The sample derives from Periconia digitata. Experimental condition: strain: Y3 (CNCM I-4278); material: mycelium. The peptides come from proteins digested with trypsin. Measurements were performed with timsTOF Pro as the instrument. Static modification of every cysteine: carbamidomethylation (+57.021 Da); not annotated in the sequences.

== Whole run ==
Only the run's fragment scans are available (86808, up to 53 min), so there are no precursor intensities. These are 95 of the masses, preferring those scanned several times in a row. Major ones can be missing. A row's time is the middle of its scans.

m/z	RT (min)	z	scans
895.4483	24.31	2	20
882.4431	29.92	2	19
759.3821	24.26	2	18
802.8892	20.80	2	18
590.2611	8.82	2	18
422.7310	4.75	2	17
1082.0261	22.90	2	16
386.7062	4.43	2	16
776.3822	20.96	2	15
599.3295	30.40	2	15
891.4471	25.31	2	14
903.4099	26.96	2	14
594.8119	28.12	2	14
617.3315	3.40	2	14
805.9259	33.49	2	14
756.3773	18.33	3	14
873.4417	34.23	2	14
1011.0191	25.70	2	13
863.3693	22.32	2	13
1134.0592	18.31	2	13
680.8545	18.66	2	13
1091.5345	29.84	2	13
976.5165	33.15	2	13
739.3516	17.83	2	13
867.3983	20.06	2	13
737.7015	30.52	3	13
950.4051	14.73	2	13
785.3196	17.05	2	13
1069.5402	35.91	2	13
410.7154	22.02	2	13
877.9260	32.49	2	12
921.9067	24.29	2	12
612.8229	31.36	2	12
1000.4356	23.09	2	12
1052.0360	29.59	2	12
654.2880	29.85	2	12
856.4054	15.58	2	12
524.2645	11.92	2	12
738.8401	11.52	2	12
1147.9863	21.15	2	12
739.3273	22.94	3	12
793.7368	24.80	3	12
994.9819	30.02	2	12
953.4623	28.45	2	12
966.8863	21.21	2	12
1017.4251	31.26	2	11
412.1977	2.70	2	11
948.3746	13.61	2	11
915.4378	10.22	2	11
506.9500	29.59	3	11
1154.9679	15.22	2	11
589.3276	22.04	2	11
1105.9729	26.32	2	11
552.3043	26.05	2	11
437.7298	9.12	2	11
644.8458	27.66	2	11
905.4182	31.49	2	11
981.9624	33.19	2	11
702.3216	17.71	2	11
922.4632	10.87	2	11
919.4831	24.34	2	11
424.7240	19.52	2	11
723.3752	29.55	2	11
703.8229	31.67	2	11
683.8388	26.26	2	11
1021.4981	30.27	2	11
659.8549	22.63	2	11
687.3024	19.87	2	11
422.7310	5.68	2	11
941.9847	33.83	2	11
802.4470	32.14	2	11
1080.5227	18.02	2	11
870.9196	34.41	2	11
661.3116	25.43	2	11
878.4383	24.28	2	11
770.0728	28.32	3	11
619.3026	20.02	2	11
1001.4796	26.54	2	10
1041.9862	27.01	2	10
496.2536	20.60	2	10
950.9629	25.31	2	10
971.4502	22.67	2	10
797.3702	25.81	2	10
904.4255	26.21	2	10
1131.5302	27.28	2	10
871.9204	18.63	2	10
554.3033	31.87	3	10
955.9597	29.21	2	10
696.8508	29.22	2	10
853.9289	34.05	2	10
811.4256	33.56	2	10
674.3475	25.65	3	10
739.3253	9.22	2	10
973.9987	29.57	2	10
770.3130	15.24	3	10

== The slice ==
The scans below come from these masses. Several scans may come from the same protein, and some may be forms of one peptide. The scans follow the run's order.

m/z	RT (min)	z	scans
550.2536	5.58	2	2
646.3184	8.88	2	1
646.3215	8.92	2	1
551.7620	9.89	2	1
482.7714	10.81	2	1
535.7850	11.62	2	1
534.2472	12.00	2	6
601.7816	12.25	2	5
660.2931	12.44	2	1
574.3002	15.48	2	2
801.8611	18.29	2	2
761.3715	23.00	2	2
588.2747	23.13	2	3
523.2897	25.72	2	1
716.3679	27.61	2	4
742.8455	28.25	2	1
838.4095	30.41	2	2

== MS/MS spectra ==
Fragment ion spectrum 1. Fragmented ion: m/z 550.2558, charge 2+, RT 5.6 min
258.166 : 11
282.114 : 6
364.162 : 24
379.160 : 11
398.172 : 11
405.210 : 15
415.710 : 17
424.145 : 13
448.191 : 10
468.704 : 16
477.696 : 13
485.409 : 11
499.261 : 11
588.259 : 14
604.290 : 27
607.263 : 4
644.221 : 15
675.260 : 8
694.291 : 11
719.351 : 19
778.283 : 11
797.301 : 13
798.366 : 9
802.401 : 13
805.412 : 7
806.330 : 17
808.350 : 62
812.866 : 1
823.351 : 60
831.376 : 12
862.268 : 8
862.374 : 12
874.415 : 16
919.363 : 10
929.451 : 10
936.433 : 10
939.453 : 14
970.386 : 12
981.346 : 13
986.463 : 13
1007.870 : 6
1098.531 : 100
Ions assigned: y3 +GCK = 364.162; y7 = 823.351; y8 +I = 936.433; b3 +YIQ = 405.210; y4-NH3 = 448.191; y7-NH3 = 806.330
Best hit: YIQTETGCK (0.70); other (0.30)
From: K Homology domain-containing protein (PDIGIT_LOCUS11801, A0A9W4UNR5), if the peptide is right

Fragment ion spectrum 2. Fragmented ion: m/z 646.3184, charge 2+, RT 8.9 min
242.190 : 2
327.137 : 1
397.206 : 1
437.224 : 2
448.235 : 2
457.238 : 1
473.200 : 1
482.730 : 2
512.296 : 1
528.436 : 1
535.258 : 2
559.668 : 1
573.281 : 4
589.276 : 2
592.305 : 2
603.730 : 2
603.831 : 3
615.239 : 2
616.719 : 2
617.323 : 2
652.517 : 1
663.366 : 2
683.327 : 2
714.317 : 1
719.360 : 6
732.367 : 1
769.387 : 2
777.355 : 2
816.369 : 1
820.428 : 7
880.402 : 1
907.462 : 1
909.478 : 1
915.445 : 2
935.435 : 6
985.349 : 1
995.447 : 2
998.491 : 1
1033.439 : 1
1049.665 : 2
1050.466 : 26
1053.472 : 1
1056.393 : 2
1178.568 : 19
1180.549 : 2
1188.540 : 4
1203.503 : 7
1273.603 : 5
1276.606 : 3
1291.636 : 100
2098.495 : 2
Ions assigned: y7 = 719.360; y8 +T = 820.428; y9 +D = 935.435; y10 +D = 1050.466; y11 +K = 1178.568; b2 +IK = 242.190; b5 +DDT = 573.281; b8 +GAD = 816.369; b9 +V = 915.445; y10-NH3 = 1033.439; b7-H2O = 683.327; b10-H2O = 998.491; precursor = 1291.636
Best hit: IKDDTGADVTTR (0.99)
From: K Homology domain-containing protein (PDIGIT_LOCUS11801, A0A9W4UNR5)

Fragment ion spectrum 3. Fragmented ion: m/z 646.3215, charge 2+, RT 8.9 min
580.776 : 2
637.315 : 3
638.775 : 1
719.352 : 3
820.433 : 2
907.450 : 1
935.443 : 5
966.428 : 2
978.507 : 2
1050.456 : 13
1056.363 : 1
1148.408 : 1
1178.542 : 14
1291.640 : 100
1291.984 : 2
Same precursor as scan 2 and at about the same time. The peaks in common include scan 2's y9, y10 and y11.
Ions assigned: y9 = 935.443; y10 +D = 1050.456; y11 +K = 1178.542; y11-H2O++ = 580.776; precursor-H2O++ = 637.315
Best hit: IKDDTGADVTTR (0.90)
From: K Homology domain-containing protein (PDIGIT_LOCUS11801, A0A9W4UNR5)

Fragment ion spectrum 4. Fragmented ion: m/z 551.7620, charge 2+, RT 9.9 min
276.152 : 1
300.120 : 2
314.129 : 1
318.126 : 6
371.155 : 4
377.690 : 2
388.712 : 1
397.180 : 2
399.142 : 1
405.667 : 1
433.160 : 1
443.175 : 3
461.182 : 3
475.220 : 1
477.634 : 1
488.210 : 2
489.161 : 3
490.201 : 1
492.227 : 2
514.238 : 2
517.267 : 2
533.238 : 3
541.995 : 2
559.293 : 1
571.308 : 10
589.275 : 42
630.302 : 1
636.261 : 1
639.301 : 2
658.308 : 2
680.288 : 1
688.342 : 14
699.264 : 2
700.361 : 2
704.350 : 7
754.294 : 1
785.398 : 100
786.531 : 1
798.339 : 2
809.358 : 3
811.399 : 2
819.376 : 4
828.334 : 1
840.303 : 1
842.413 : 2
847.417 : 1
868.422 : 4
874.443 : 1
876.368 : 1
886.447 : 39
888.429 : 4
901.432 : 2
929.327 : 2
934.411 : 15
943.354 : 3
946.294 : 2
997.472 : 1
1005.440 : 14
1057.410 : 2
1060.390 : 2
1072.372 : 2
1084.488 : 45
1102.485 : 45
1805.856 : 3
Ions assigned: y2 +EK = 276.152; y4 +SE = 492.227; y5 +P = 589.275; y6 +V = 688.342; y7 +P = 785.398; y8 +T = 886.447; b3 +SET = 318.126; b5 +PV = 514.238; y8-H2O = 868.422; y9-H2O = 997.472; b3-H2O = 300.120; b8-H2O = 809.358; int. PSE = 314.129; int. PSEE = 443.175
Best hit: SETPVPSEEK (0.99)
From: PDZ GRASP-type domain-containing protein (PDIGIT_LOCUS11582, A0A9W4UMK1)

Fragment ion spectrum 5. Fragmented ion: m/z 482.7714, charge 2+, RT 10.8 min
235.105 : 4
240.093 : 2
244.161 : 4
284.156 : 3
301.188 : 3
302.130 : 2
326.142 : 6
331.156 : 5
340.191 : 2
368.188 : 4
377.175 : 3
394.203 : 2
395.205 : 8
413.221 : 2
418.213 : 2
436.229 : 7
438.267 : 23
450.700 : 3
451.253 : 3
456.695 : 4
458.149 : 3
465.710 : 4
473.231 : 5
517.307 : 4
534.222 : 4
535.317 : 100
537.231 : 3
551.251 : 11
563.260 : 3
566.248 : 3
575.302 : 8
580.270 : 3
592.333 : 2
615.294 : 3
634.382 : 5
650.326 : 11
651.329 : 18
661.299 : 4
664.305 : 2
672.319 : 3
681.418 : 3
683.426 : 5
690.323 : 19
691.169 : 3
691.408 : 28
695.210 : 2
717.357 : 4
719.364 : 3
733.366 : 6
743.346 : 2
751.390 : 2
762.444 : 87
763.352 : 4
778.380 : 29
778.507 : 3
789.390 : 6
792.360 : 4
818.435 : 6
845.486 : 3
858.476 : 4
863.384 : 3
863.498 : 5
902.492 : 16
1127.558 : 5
Ions assigned: y2 +PK = 244.161; y4 +PP = 438.267; y5 +P = 535.317; y6 +V = 634.382; y7 +G = 691.408; y8 +A = 762.444; y9 +T = 863.498; b4 = 331.156; b9 = 818.435; y9-H2O = 845.486
Best hit: TTAGVPPPPK (0.99)
From: PDZ GRASP-type domain-containing protein (PDIGIT_LOCUS11582, A0A9W4UMK1)

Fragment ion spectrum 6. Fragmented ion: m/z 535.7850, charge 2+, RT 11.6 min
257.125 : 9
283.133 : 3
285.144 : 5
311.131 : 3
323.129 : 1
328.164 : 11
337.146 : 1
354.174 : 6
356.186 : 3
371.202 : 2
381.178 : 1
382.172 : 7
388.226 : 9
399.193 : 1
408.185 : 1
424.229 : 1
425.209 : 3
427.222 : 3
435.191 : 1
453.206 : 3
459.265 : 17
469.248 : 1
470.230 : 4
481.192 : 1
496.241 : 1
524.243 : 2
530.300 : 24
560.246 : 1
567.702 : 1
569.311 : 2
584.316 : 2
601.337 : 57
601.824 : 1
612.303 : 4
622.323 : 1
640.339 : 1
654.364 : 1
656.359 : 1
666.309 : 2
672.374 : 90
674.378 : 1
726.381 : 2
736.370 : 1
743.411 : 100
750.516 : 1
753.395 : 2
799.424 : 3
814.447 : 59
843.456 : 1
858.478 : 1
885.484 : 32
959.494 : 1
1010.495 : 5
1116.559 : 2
Ions assigned: y4 = 388.226; y5 +A = 459.265; y6 +A = 530.300; y7 +A = 601.337; y8 +A = 672.374; y9 +A = 743.411; y10 +A = 814.447; y11 +A = 885.484; b3 +ANA = 257.125; b4 +A = 328.164; b5 +A = 399.193; b6 +A = 470.230; b8 +AA = 612.303; y4-NH3 = 371.202; y7-NH3 = 584.316; y9-NH3 = 726.381; b4-NH3 = 311.131; b5-NH3 = 382.172; b6-NH3 = 453.206; b7-NH3 = 524.243; b9-NH3 = 666.309; b10-H2O = 736.370
Best hit: ANAAAAAAAAAAR (0.99)
From: K Homology domain-containing protein (PDIGIT_LOCUS11801, A0A9W4UNR5)

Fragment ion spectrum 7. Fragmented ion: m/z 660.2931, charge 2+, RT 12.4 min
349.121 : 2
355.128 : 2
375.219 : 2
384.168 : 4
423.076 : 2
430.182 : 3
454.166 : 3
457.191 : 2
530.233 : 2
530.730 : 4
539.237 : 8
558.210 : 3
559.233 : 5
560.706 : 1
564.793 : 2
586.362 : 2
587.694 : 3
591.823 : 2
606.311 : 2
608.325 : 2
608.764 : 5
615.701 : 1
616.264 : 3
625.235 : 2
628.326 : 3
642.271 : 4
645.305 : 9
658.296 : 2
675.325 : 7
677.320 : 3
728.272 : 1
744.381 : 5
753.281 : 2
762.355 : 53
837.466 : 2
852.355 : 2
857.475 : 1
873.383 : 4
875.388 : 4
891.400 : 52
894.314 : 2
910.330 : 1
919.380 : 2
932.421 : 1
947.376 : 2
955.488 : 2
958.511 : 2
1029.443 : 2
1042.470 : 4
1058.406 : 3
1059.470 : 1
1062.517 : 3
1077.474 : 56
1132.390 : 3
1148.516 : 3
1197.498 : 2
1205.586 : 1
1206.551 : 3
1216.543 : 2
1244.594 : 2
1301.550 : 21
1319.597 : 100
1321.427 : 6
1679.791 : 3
Ions assigned: none
Best hit: not identified

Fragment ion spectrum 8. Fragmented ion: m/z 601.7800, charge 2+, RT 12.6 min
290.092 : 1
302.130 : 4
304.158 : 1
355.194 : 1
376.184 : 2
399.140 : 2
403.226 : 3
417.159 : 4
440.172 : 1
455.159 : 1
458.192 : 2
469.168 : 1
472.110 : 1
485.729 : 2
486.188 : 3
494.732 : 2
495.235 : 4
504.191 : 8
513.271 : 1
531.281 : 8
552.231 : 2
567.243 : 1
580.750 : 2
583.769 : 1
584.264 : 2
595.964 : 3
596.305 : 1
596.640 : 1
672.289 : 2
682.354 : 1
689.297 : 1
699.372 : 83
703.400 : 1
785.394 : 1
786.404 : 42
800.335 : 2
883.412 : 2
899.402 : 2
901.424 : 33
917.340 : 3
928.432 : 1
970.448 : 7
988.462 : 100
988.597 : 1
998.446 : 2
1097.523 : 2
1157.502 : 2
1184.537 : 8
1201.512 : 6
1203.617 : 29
Ions assigned: y2 +ER = 304.158; y3 +V = 403.226; y4 +Q = 531.281; y6 +PA = 699.372; y7 +S = 786.404; y8 +D = 901.424; y9 +S = 988.462; y9++ = 494.732; b3 +DVS = 302.130; b4 +D = 417.159; b5 +S = 504.191; b7 +PA = 672.289; b8 +Q = 800.335; b9 +V = 899.402; y4-H2O = 513.271; y6-NH3 = 682.354; y8-H2O = 883.412; y9-H2O = 970.448; y9-H2O++ = 485.729; b4-H2O = 399.140
Best hit: DVSDSPAQVER (0.99)
From: K Homology domain-containing protein (PDIGIT_LOCUS11801, A0A9W4UNR5)

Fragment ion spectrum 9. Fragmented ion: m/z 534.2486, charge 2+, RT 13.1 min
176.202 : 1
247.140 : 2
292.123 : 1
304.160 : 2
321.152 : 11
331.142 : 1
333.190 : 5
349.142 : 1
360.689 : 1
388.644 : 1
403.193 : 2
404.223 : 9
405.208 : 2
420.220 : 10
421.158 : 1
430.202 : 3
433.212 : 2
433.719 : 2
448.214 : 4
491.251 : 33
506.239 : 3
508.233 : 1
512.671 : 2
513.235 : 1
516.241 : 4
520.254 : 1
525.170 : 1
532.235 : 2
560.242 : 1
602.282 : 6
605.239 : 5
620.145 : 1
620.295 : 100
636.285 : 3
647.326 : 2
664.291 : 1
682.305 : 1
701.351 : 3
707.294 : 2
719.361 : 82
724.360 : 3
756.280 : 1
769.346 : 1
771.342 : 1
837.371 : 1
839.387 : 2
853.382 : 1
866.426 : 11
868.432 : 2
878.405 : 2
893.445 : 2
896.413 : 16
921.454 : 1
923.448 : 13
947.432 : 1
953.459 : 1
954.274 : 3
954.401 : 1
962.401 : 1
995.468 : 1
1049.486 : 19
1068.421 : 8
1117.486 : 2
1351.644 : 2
Ions assigned: y3 +TGR = 333.190; y4 +A = 404.223; y5 +S = 491.251; y6 +E = 620.295; y7 +V = 719.361; y8 +F = 866.426; y8++ = 433.719; y9 +G = 923.448; b4 = 349.142; b5 +V = 448.214; b7 +ES = 664.291; y6-H2O = 602.282; y7-H2O = 701.351; b4-H2O = 331.142; b5-H2O = 430.202; a4 = 321.152; a5 = 420.220; int. FV = 247.140
Best hit: GSGFVESATGR (0.90)
From: K Homology domain-containing protein (PDIGIT_LOCUS11801, A0A9W4UNR5)

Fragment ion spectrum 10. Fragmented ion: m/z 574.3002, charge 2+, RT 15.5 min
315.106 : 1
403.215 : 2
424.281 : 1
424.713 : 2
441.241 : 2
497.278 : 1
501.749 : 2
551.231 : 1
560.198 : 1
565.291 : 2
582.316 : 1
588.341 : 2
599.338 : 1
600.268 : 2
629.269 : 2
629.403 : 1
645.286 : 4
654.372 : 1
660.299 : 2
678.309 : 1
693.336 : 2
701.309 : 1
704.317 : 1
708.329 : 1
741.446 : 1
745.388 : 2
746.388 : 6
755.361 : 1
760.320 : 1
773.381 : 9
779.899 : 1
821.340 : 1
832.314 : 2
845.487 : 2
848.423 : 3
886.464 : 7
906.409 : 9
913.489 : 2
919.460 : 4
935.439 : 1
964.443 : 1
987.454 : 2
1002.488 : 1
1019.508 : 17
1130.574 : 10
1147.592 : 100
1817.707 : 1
Ions assigned: y6 = 746.388; y7 +C = 906.409; y8 +L = 1019.508; b5 = 660.299; b6 +L = 773.381; b7 +L = 886.464; y5-H2O = 599.338; a6 = 745.388; precursor-H2O++ = 565.291; precursor = 1147.592
Best hit: KLCEELLDK (0.99)
From: K Homology domain-containing protein (PDIGIT_LOCUS11801, A0A9W4UNR5)

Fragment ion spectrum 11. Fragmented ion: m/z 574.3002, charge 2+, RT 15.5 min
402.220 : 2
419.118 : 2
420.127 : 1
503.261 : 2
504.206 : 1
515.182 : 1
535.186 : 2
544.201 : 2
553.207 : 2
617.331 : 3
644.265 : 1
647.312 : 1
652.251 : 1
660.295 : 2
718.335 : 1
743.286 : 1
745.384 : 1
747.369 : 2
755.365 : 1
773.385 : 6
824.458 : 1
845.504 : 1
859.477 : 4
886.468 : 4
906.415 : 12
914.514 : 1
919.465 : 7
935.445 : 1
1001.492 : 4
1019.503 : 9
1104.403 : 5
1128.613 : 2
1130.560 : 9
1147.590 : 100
The same precursor as scan 10 and at about the same time. The peaks in common include that scan's b5, b6, b7, y7 and y8.
Ions assigned: y7 = 906.415; y8 +L = 1019.503; b3 +KLC = 402.220; b5 +EE = 660.295; b6 +L = 773.385; b7 +L = 886.468; b8 +D = 1001.492; b6-H2O = 755.365; a6 = 745.384; precursor = 1147.590
Best hit: KLCEELLDK (0.99)
From: K Homology domain-containing protein (PDIGIT_LOCUS11801, A0A9W4UNR5)

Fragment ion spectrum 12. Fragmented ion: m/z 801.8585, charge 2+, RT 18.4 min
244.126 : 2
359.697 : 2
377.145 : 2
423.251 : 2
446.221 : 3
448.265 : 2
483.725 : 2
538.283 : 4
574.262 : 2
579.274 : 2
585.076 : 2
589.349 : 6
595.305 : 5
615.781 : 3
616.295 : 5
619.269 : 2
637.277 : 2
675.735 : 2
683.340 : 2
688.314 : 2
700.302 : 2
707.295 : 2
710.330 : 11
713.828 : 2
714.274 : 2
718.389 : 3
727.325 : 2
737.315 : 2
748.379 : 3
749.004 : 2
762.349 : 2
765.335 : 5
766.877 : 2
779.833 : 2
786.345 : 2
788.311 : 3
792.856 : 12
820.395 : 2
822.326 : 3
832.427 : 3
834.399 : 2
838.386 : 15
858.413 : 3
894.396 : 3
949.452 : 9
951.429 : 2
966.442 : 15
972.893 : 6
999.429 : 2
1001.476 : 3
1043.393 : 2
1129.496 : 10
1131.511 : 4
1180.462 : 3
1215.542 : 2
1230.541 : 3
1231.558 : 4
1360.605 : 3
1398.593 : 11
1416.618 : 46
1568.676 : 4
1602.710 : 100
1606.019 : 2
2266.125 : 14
Ions assigned: y3 +YIK = 423.251; y4 +D = 538.283; y5 +G = 595.305; y6 +D = 710.330; y7 +Q = 838.386; y8 +Q = 966.442; y8++ = 483.725; y9 +Y = 1129.496; y10 +T = 1230.541; y10++ = 615.781; y12 +GE = 1416.618; b3 +SVG = 244.126; b6 +ETY = 637.277; b7 +Q = 765.335; b11 = 1180.462; y12-H2O = 1398.593; y12-NH3++ = 700.302; b6-H2O = 619.269; precursor-H2O++ = 792.856; precursor = 1602.710
Best hit: SVGETYQQDGDYIK (0.99)
From: K Homology domain-containing protein (PDIGIT_LOCUS11801, A0A9W4UNR5)

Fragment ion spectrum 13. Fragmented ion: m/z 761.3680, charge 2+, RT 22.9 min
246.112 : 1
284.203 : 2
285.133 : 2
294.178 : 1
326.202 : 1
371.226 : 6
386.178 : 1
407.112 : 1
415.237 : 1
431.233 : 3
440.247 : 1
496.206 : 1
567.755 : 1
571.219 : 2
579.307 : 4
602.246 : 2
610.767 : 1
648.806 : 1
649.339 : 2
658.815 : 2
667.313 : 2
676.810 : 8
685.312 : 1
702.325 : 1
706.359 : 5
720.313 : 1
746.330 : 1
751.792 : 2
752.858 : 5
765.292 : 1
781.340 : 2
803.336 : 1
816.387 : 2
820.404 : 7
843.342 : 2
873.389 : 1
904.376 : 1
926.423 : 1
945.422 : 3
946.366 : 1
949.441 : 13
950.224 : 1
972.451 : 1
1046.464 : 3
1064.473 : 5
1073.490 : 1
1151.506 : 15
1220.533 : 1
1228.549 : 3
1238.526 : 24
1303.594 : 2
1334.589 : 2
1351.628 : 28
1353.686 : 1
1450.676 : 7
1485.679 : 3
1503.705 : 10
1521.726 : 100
Ions assigned: y2 +FK = 294.178; y3 +H = 431.233; y5 +AF = 649.339; y6 +G = 706.359; y7 +N = 820.404; y8 +E = 949.441; y9 +D = 1064.473; y10 +S = 1151.506; y11 +S = 1238.526; y12 +L = 1351.628; y13 +V = 1450.676; b4 = 371.226; b7 +SDE = 702.325; b9 +NG = 873.389; b12 +AFH = 1228.549; y9-H2O = 1046.464; y11-H2O = 1220.533; y11-H2O++ = 610.767; y12-NH3 = 1334.589; y12-H2O++ = 667.313; b5-H2O = 440.247; b10-H2O = 926.423; b11-H2O = 1073.490; precursor-NH3++ = 752.858; precursor = 1521.726; int. FH = 285.133
Best hit: AVLSSDENGAFHFK (0.99)
From: Hydroxyquinol 1,2-dioxygenase (PDIGIT_LOCUS2789, A0A9W4U5N8)

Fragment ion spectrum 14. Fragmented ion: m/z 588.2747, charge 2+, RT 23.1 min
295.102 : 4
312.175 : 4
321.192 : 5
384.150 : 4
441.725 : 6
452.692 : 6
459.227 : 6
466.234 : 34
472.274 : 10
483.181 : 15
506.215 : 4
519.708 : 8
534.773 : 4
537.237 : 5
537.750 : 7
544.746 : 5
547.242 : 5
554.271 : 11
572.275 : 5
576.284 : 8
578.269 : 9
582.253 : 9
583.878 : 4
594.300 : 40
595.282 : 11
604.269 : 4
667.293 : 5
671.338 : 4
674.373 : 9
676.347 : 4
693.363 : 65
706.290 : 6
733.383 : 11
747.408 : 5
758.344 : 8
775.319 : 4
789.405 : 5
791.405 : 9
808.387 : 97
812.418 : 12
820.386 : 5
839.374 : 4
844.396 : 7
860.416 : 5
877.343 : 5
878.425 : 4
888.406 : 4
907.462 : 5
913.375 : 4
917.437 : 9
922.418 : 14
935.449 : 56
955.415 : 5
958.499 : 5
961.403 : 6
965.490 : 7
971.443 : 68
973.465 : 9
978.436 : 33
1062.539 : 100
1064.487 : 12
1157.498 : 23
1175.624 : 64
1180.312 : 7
Ions assigned: y4 = 466.234; y5 +Q = 594.300; y6 +V = 693.363; y7 +D = 808.387; y8 +Y = 971.443; b4 = 483.181; b5 +V = 582.253; y6-NH3 = 676.347
Best hit: GFYDVQYAGR (0.99)
From: Hydroxyquinol 1,2-dioxygenase (PDIGIT_LOCUS2789, A0A9W4U5N8)

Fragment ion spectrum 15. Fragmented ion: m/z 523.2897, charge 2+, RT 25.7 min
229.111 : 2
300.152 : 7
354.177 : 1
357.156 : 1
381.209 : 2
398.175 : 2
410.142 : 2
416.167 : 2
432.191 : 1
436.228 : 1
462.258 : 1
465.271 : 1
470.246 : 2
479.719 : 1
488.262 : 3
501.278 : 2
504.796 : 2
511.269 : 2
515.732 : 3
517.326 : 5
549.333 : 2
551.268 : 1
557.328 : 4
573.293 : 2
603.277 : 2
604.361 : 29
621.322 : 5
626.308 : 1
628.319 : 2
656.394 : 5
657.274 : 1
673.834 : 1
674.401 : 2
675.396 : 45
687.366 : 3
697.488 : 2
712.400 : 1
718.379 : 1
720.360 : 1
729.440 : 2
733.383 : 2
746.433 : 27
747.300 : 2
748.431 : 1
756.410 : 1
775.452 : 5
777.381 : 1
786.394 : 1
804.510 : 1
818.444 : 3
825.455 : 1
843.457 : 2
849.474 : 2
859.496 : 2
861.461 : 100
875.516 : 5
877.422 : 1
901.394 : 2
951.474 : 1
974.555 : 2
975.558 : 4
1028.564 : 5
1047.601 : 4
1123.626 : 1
Ions assigned: y5 = 517.326; y6 +S = 604.361; y7 +A = 675.396; y8 +A = 746.433; y9 +D = 861.461; b3 +ALD = 300.152; b9 = 786.394; y9-H2O = 843.457
Best hit: ALDAASSLGLK (0.99)
From: Hydroxyquinol 1,2-dioxygenase (PDIGIT_LOCUS2789, A0A9W4U5N8)

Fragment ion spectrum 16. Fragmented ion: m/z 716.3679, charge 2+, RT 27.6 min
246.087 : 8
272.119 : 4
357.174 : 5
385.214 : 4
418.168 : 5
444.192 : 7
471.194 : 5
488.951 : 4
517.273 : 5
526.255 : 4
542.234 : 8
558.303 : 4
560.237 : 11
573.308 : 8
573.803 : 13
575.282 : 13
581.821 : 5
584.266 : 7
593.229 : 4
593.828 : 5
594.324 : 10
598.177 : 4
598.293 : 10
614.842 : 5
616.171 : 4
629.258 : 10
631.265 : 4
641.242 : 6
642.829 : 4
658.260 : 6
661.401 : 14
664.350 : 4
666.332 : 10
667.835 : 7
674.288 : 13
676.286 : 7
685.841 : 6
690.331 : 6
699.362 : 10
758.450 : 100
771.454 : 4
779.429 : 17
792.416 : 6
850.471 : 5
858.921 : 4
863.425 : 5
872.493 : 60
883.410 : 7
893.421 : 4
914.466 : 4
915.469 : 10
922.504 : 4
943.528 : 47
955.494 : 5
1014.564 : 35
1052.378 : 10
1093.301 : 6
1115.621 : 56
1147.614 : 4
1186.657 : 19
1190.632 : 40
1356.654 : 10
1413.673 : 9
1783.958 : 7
Ions assigned: y5 = 661.401; y6 +P = 758.450; y7 +N = 872.493; y8 +A = 943.528; y9 +A = 1014.564; y10 +T = 1115.621; y10++ = 558.303; y11 +A = 1186.657; y11++ = 593.828; b2 +NM = 246.087; b4 +AT = 418.168; b6 +AA = 560.237; b7 +N = 674.288; b5-H2O = 471.194; b6-H2O = 542.234
Best hit: NMATAANPPLYLR (0.99)
From: K Homology domain-containing protein (PDIGIT_LOCUS11801, A0A9W4UNR5)

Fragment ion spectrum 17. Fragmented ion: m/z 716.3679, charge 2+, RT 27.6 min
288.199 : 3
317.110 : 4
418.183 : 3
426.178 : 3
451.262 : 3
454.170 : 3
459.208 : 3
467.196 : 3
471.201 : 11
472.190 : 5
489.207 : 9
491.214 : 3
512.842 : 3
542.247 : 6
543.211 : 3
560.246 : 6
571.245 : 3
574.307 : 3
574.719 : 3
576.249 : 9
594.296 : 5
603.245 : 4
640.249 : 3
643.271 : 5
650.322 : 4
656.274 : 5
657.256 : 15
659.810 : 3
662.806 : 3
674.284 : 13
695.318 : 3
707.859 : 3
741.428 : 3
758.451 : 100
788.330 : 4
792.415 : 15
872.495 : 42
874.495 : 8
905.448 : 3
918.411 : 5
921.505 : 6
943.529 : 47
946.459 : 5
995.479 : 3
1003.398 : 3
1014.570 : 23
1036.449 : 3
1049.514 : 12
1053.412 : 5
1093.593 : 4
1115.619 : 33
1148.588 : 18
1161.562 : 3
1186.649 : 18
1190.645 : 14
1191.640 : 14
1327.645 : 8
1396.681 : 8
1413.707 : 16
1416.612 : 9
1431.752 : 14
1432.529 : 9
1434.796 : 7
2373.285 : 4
Same precursor as scan 16 and at about the same time. Shared peaks include that scan's b6, b7, y6, y7, y8, y9, y10 and y11.
Ions assigned: y2 +LR = 288.199; y3 +Y = 451.262; y6 +PPL = 758.451; y7 +N = 872.495; y8 +A = 943.529; y9 +A = 1014.570; y10 +T = 1115.619; y11 +A = 1186.649; b5 = 489.207; b6 +A = 560.246; b7 +N = 674.284; y6-NH3 = 741.428; b5-H2O = 471.201; b5-NH3 = 472.190; b6-H2O = 542.247; b6-NH3 = 543.211; b7-H2O = 656.274; b7-NH3 = 657.256; precursor-NH3++ = 707.859
Best hit: NMATAANPPLYLR (0.99)
From: K Homology domain-containing protein (PDIGIT_LOCUS11801, A0A9W4UNR5)

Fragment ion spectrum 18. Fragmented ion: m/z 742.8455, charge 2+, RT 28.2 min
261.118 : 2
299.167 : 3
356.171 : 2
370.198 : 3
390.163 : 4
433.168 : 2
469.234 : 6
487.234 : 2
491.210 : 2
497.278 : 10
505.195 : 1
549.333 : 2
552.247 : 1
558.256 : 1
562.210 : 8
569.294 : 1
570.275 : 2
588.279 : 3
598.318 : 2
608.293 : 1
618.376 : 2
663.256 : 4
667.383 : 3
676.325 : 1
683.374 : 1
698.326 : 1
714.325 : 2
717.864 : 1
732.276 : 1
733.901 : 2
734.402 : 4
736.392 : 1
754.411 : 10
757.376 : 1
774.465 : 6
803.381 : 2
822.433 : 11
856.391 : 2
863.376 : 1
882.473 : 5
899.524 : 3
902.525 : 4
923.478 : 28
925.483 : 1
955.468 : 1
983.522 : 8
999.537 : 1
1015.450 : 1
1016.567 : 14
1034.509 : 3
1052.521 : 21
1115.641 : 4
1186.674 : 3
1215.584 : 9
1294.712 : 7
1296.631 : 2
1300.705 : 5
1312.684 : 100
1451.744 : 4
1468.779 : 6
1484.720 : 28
Ions assigned: y5 = 549.333; y8 +SDA = 822.433; y9 +T = 923.478; y10 +E = 1052.521; y11 +Y = 1215.584; y11++ = 608.293; y13++ +DP = 714.325; b4 = 433.168; b5 +E = 562.210; b6 +T = 663.256; y10-H2O = 1034.509; b7-H2O = 732.276; int. PYE = 390.163; int. PYET = 491.210
Best hit: GDPYETSDAVFGVK (0.90)
From: Hydroxyquinol 1,2-dioxygenase (PDIGIT_LOCUS2789, A0A9W4U5N8)

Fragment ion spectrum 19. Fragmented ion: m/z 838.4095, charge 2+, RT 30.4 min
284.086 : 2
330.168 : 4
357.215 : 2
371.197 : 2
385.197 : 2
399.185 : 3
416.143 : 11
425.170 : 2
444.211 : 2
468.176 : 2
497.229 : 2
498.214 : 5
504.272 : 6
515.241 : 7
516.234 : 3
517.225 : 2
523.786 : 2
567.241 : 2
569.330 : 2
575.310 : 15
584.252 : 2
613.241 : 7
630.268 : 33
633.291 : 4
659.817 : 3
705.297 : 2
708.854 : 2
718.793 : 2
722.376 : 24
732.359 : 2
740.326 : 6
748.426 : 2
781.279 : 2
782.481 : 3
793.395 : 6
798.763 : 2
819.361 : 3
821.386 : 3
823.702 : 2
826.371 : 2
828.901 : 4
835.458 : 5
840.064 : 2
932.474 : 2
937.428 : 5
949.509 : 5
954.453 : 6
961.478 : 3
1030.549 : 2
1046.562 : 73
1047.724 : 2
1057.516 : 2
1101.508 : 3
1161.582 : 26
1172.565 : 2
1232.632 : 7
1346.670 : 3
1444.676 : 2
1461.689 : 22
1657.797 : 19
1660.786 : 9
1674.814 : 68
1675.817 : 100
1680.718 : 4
Ions assigned: y4 = 504.272; y5 +A = 575.310; y6 +F = 722.376; y7 +L = 835.458; y8 +N = 949.509; y9 +P = 1046.562; y9++ = 523.786; y10 +D = 1161.582; y11 +A = 1232.632; y12 +N = 1346.670; y13 +D = 1461.689; b3 +TID = 330.168; b4 +N = 444.211; b5 +A = 515.241; b6 +D = 630.268; b9 +PNL = 954.453; b10 +F = 1101.508; b11 +A = 1172.565; y8-NH3 = 932.474; y13-NH3 = 1444.676; b5-H2O = 497.229; b5-NH3 = 498.214; b6-NH3 = 613.241; b9-NH3 = 937.428; precursor = 1675.817; int. DNAD = 416.143
Best hit: TIDNADPNLFATEVR (0.99)
From: PDZ GRASP-type domain-containing protein (PDIGIT_LOCUS11582, A0A9W4UMK1)

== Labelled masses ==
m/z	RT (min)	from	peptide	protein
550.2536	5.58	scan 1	YIQTETGCK (uncertain)	K Homology domain-containing protein (A0A9W4UNR5), if the peptide is right
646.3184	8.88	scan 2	IKDDTGADVTTR	K Homology domain-containing protein (A0A9W4UNR5)
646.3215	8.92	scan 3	IKDDTGADVTTR	K Homology domain-containing protein (A0A9W4UNR5)
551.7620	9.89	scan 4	SETPVPSEEK	PDZ GRASP-type domain-containing protein (A0A9W4UMK1)
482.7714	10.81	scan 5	TTAGVPPPPK	PDZ GRASP-type domain-containing protein (A0A9W4UMK1)
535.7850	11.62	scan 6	ANAAAAAAAAAAR	K Homology domain-containing protein (A0A9W4UNR5)
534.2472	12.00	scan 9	GSGFVESATGR	K Homology domain-containing protein (A0A9W4UNR5)
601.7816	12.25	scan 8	DVSDSPAQVER	K Homology domain-containing protein (A0A9W4UNR5)
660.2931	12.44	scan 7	not assigned	-
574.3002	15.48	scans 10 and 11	KLCEELLDK	K Homology domain-containing protein (A0A9W4UNR5)
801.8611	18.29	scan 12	SVGETYQQDGDYIK	K Homology domain-containing protein (A0A9W4UNR5)
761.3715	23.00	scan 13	AVLSSDENGAFHFK	Hydroxyquinol 1,2-dioxygenase (A0A9W4U5N8)
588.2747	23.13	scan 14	GFYDVQYAGR	Hydroxyquinol 1,2-dioxygenase (A0A9W4U5N8)
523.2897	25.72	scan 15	ALDAASSLGLK	Hydroxyquinol 1,2-dioxygenase (A0A9W4U5N8)
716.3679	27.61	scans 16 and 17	NMATAANPPLYLR	K Homology domain-containing protein (A0A9W4UNR5)
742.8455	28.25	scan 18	GDPYETSDAVFGVK	Hydroxyquinol 1,2-dioxygenase (A0A9W4U5N8)
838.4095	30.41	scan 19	TIDNADPNLFATEVR	PDZ GRASP-type domain-containing protein (A0A9W4UMK1)

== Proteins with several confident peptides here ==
- Scans 2, 3, 6, 8, 9, 10, 11, 12, 16 and 17: 7 peptides of K Homology domain-containing protein (PDIGIT_LOCUS11801, A0A9W4UNR5). These scans cover residues 49-59, 61-73, 114-127, 149-160, 168-180, 277-287 and 310-318 of its 504 residues. Scan 1 may belong here too.
- Scans 4, 5 and 19: 3 peptides of PDZ GRASP-type domain-containing protein (PDIGIT_LOCUS11582, A0A9W4UMK1). These scans cover residues 89-103, 357-366 and 377-386 of its 389 residues.
- Scans 13, 14, 15 and 18: 4 peptides of Hydroxyquinol 1,2-dioxygenase (PDIGIT_LOCUS2789, A0A9W4U5N8). These scans cover residues 165-174, 181-194, 246-259 and 308-318 of its 330 residues.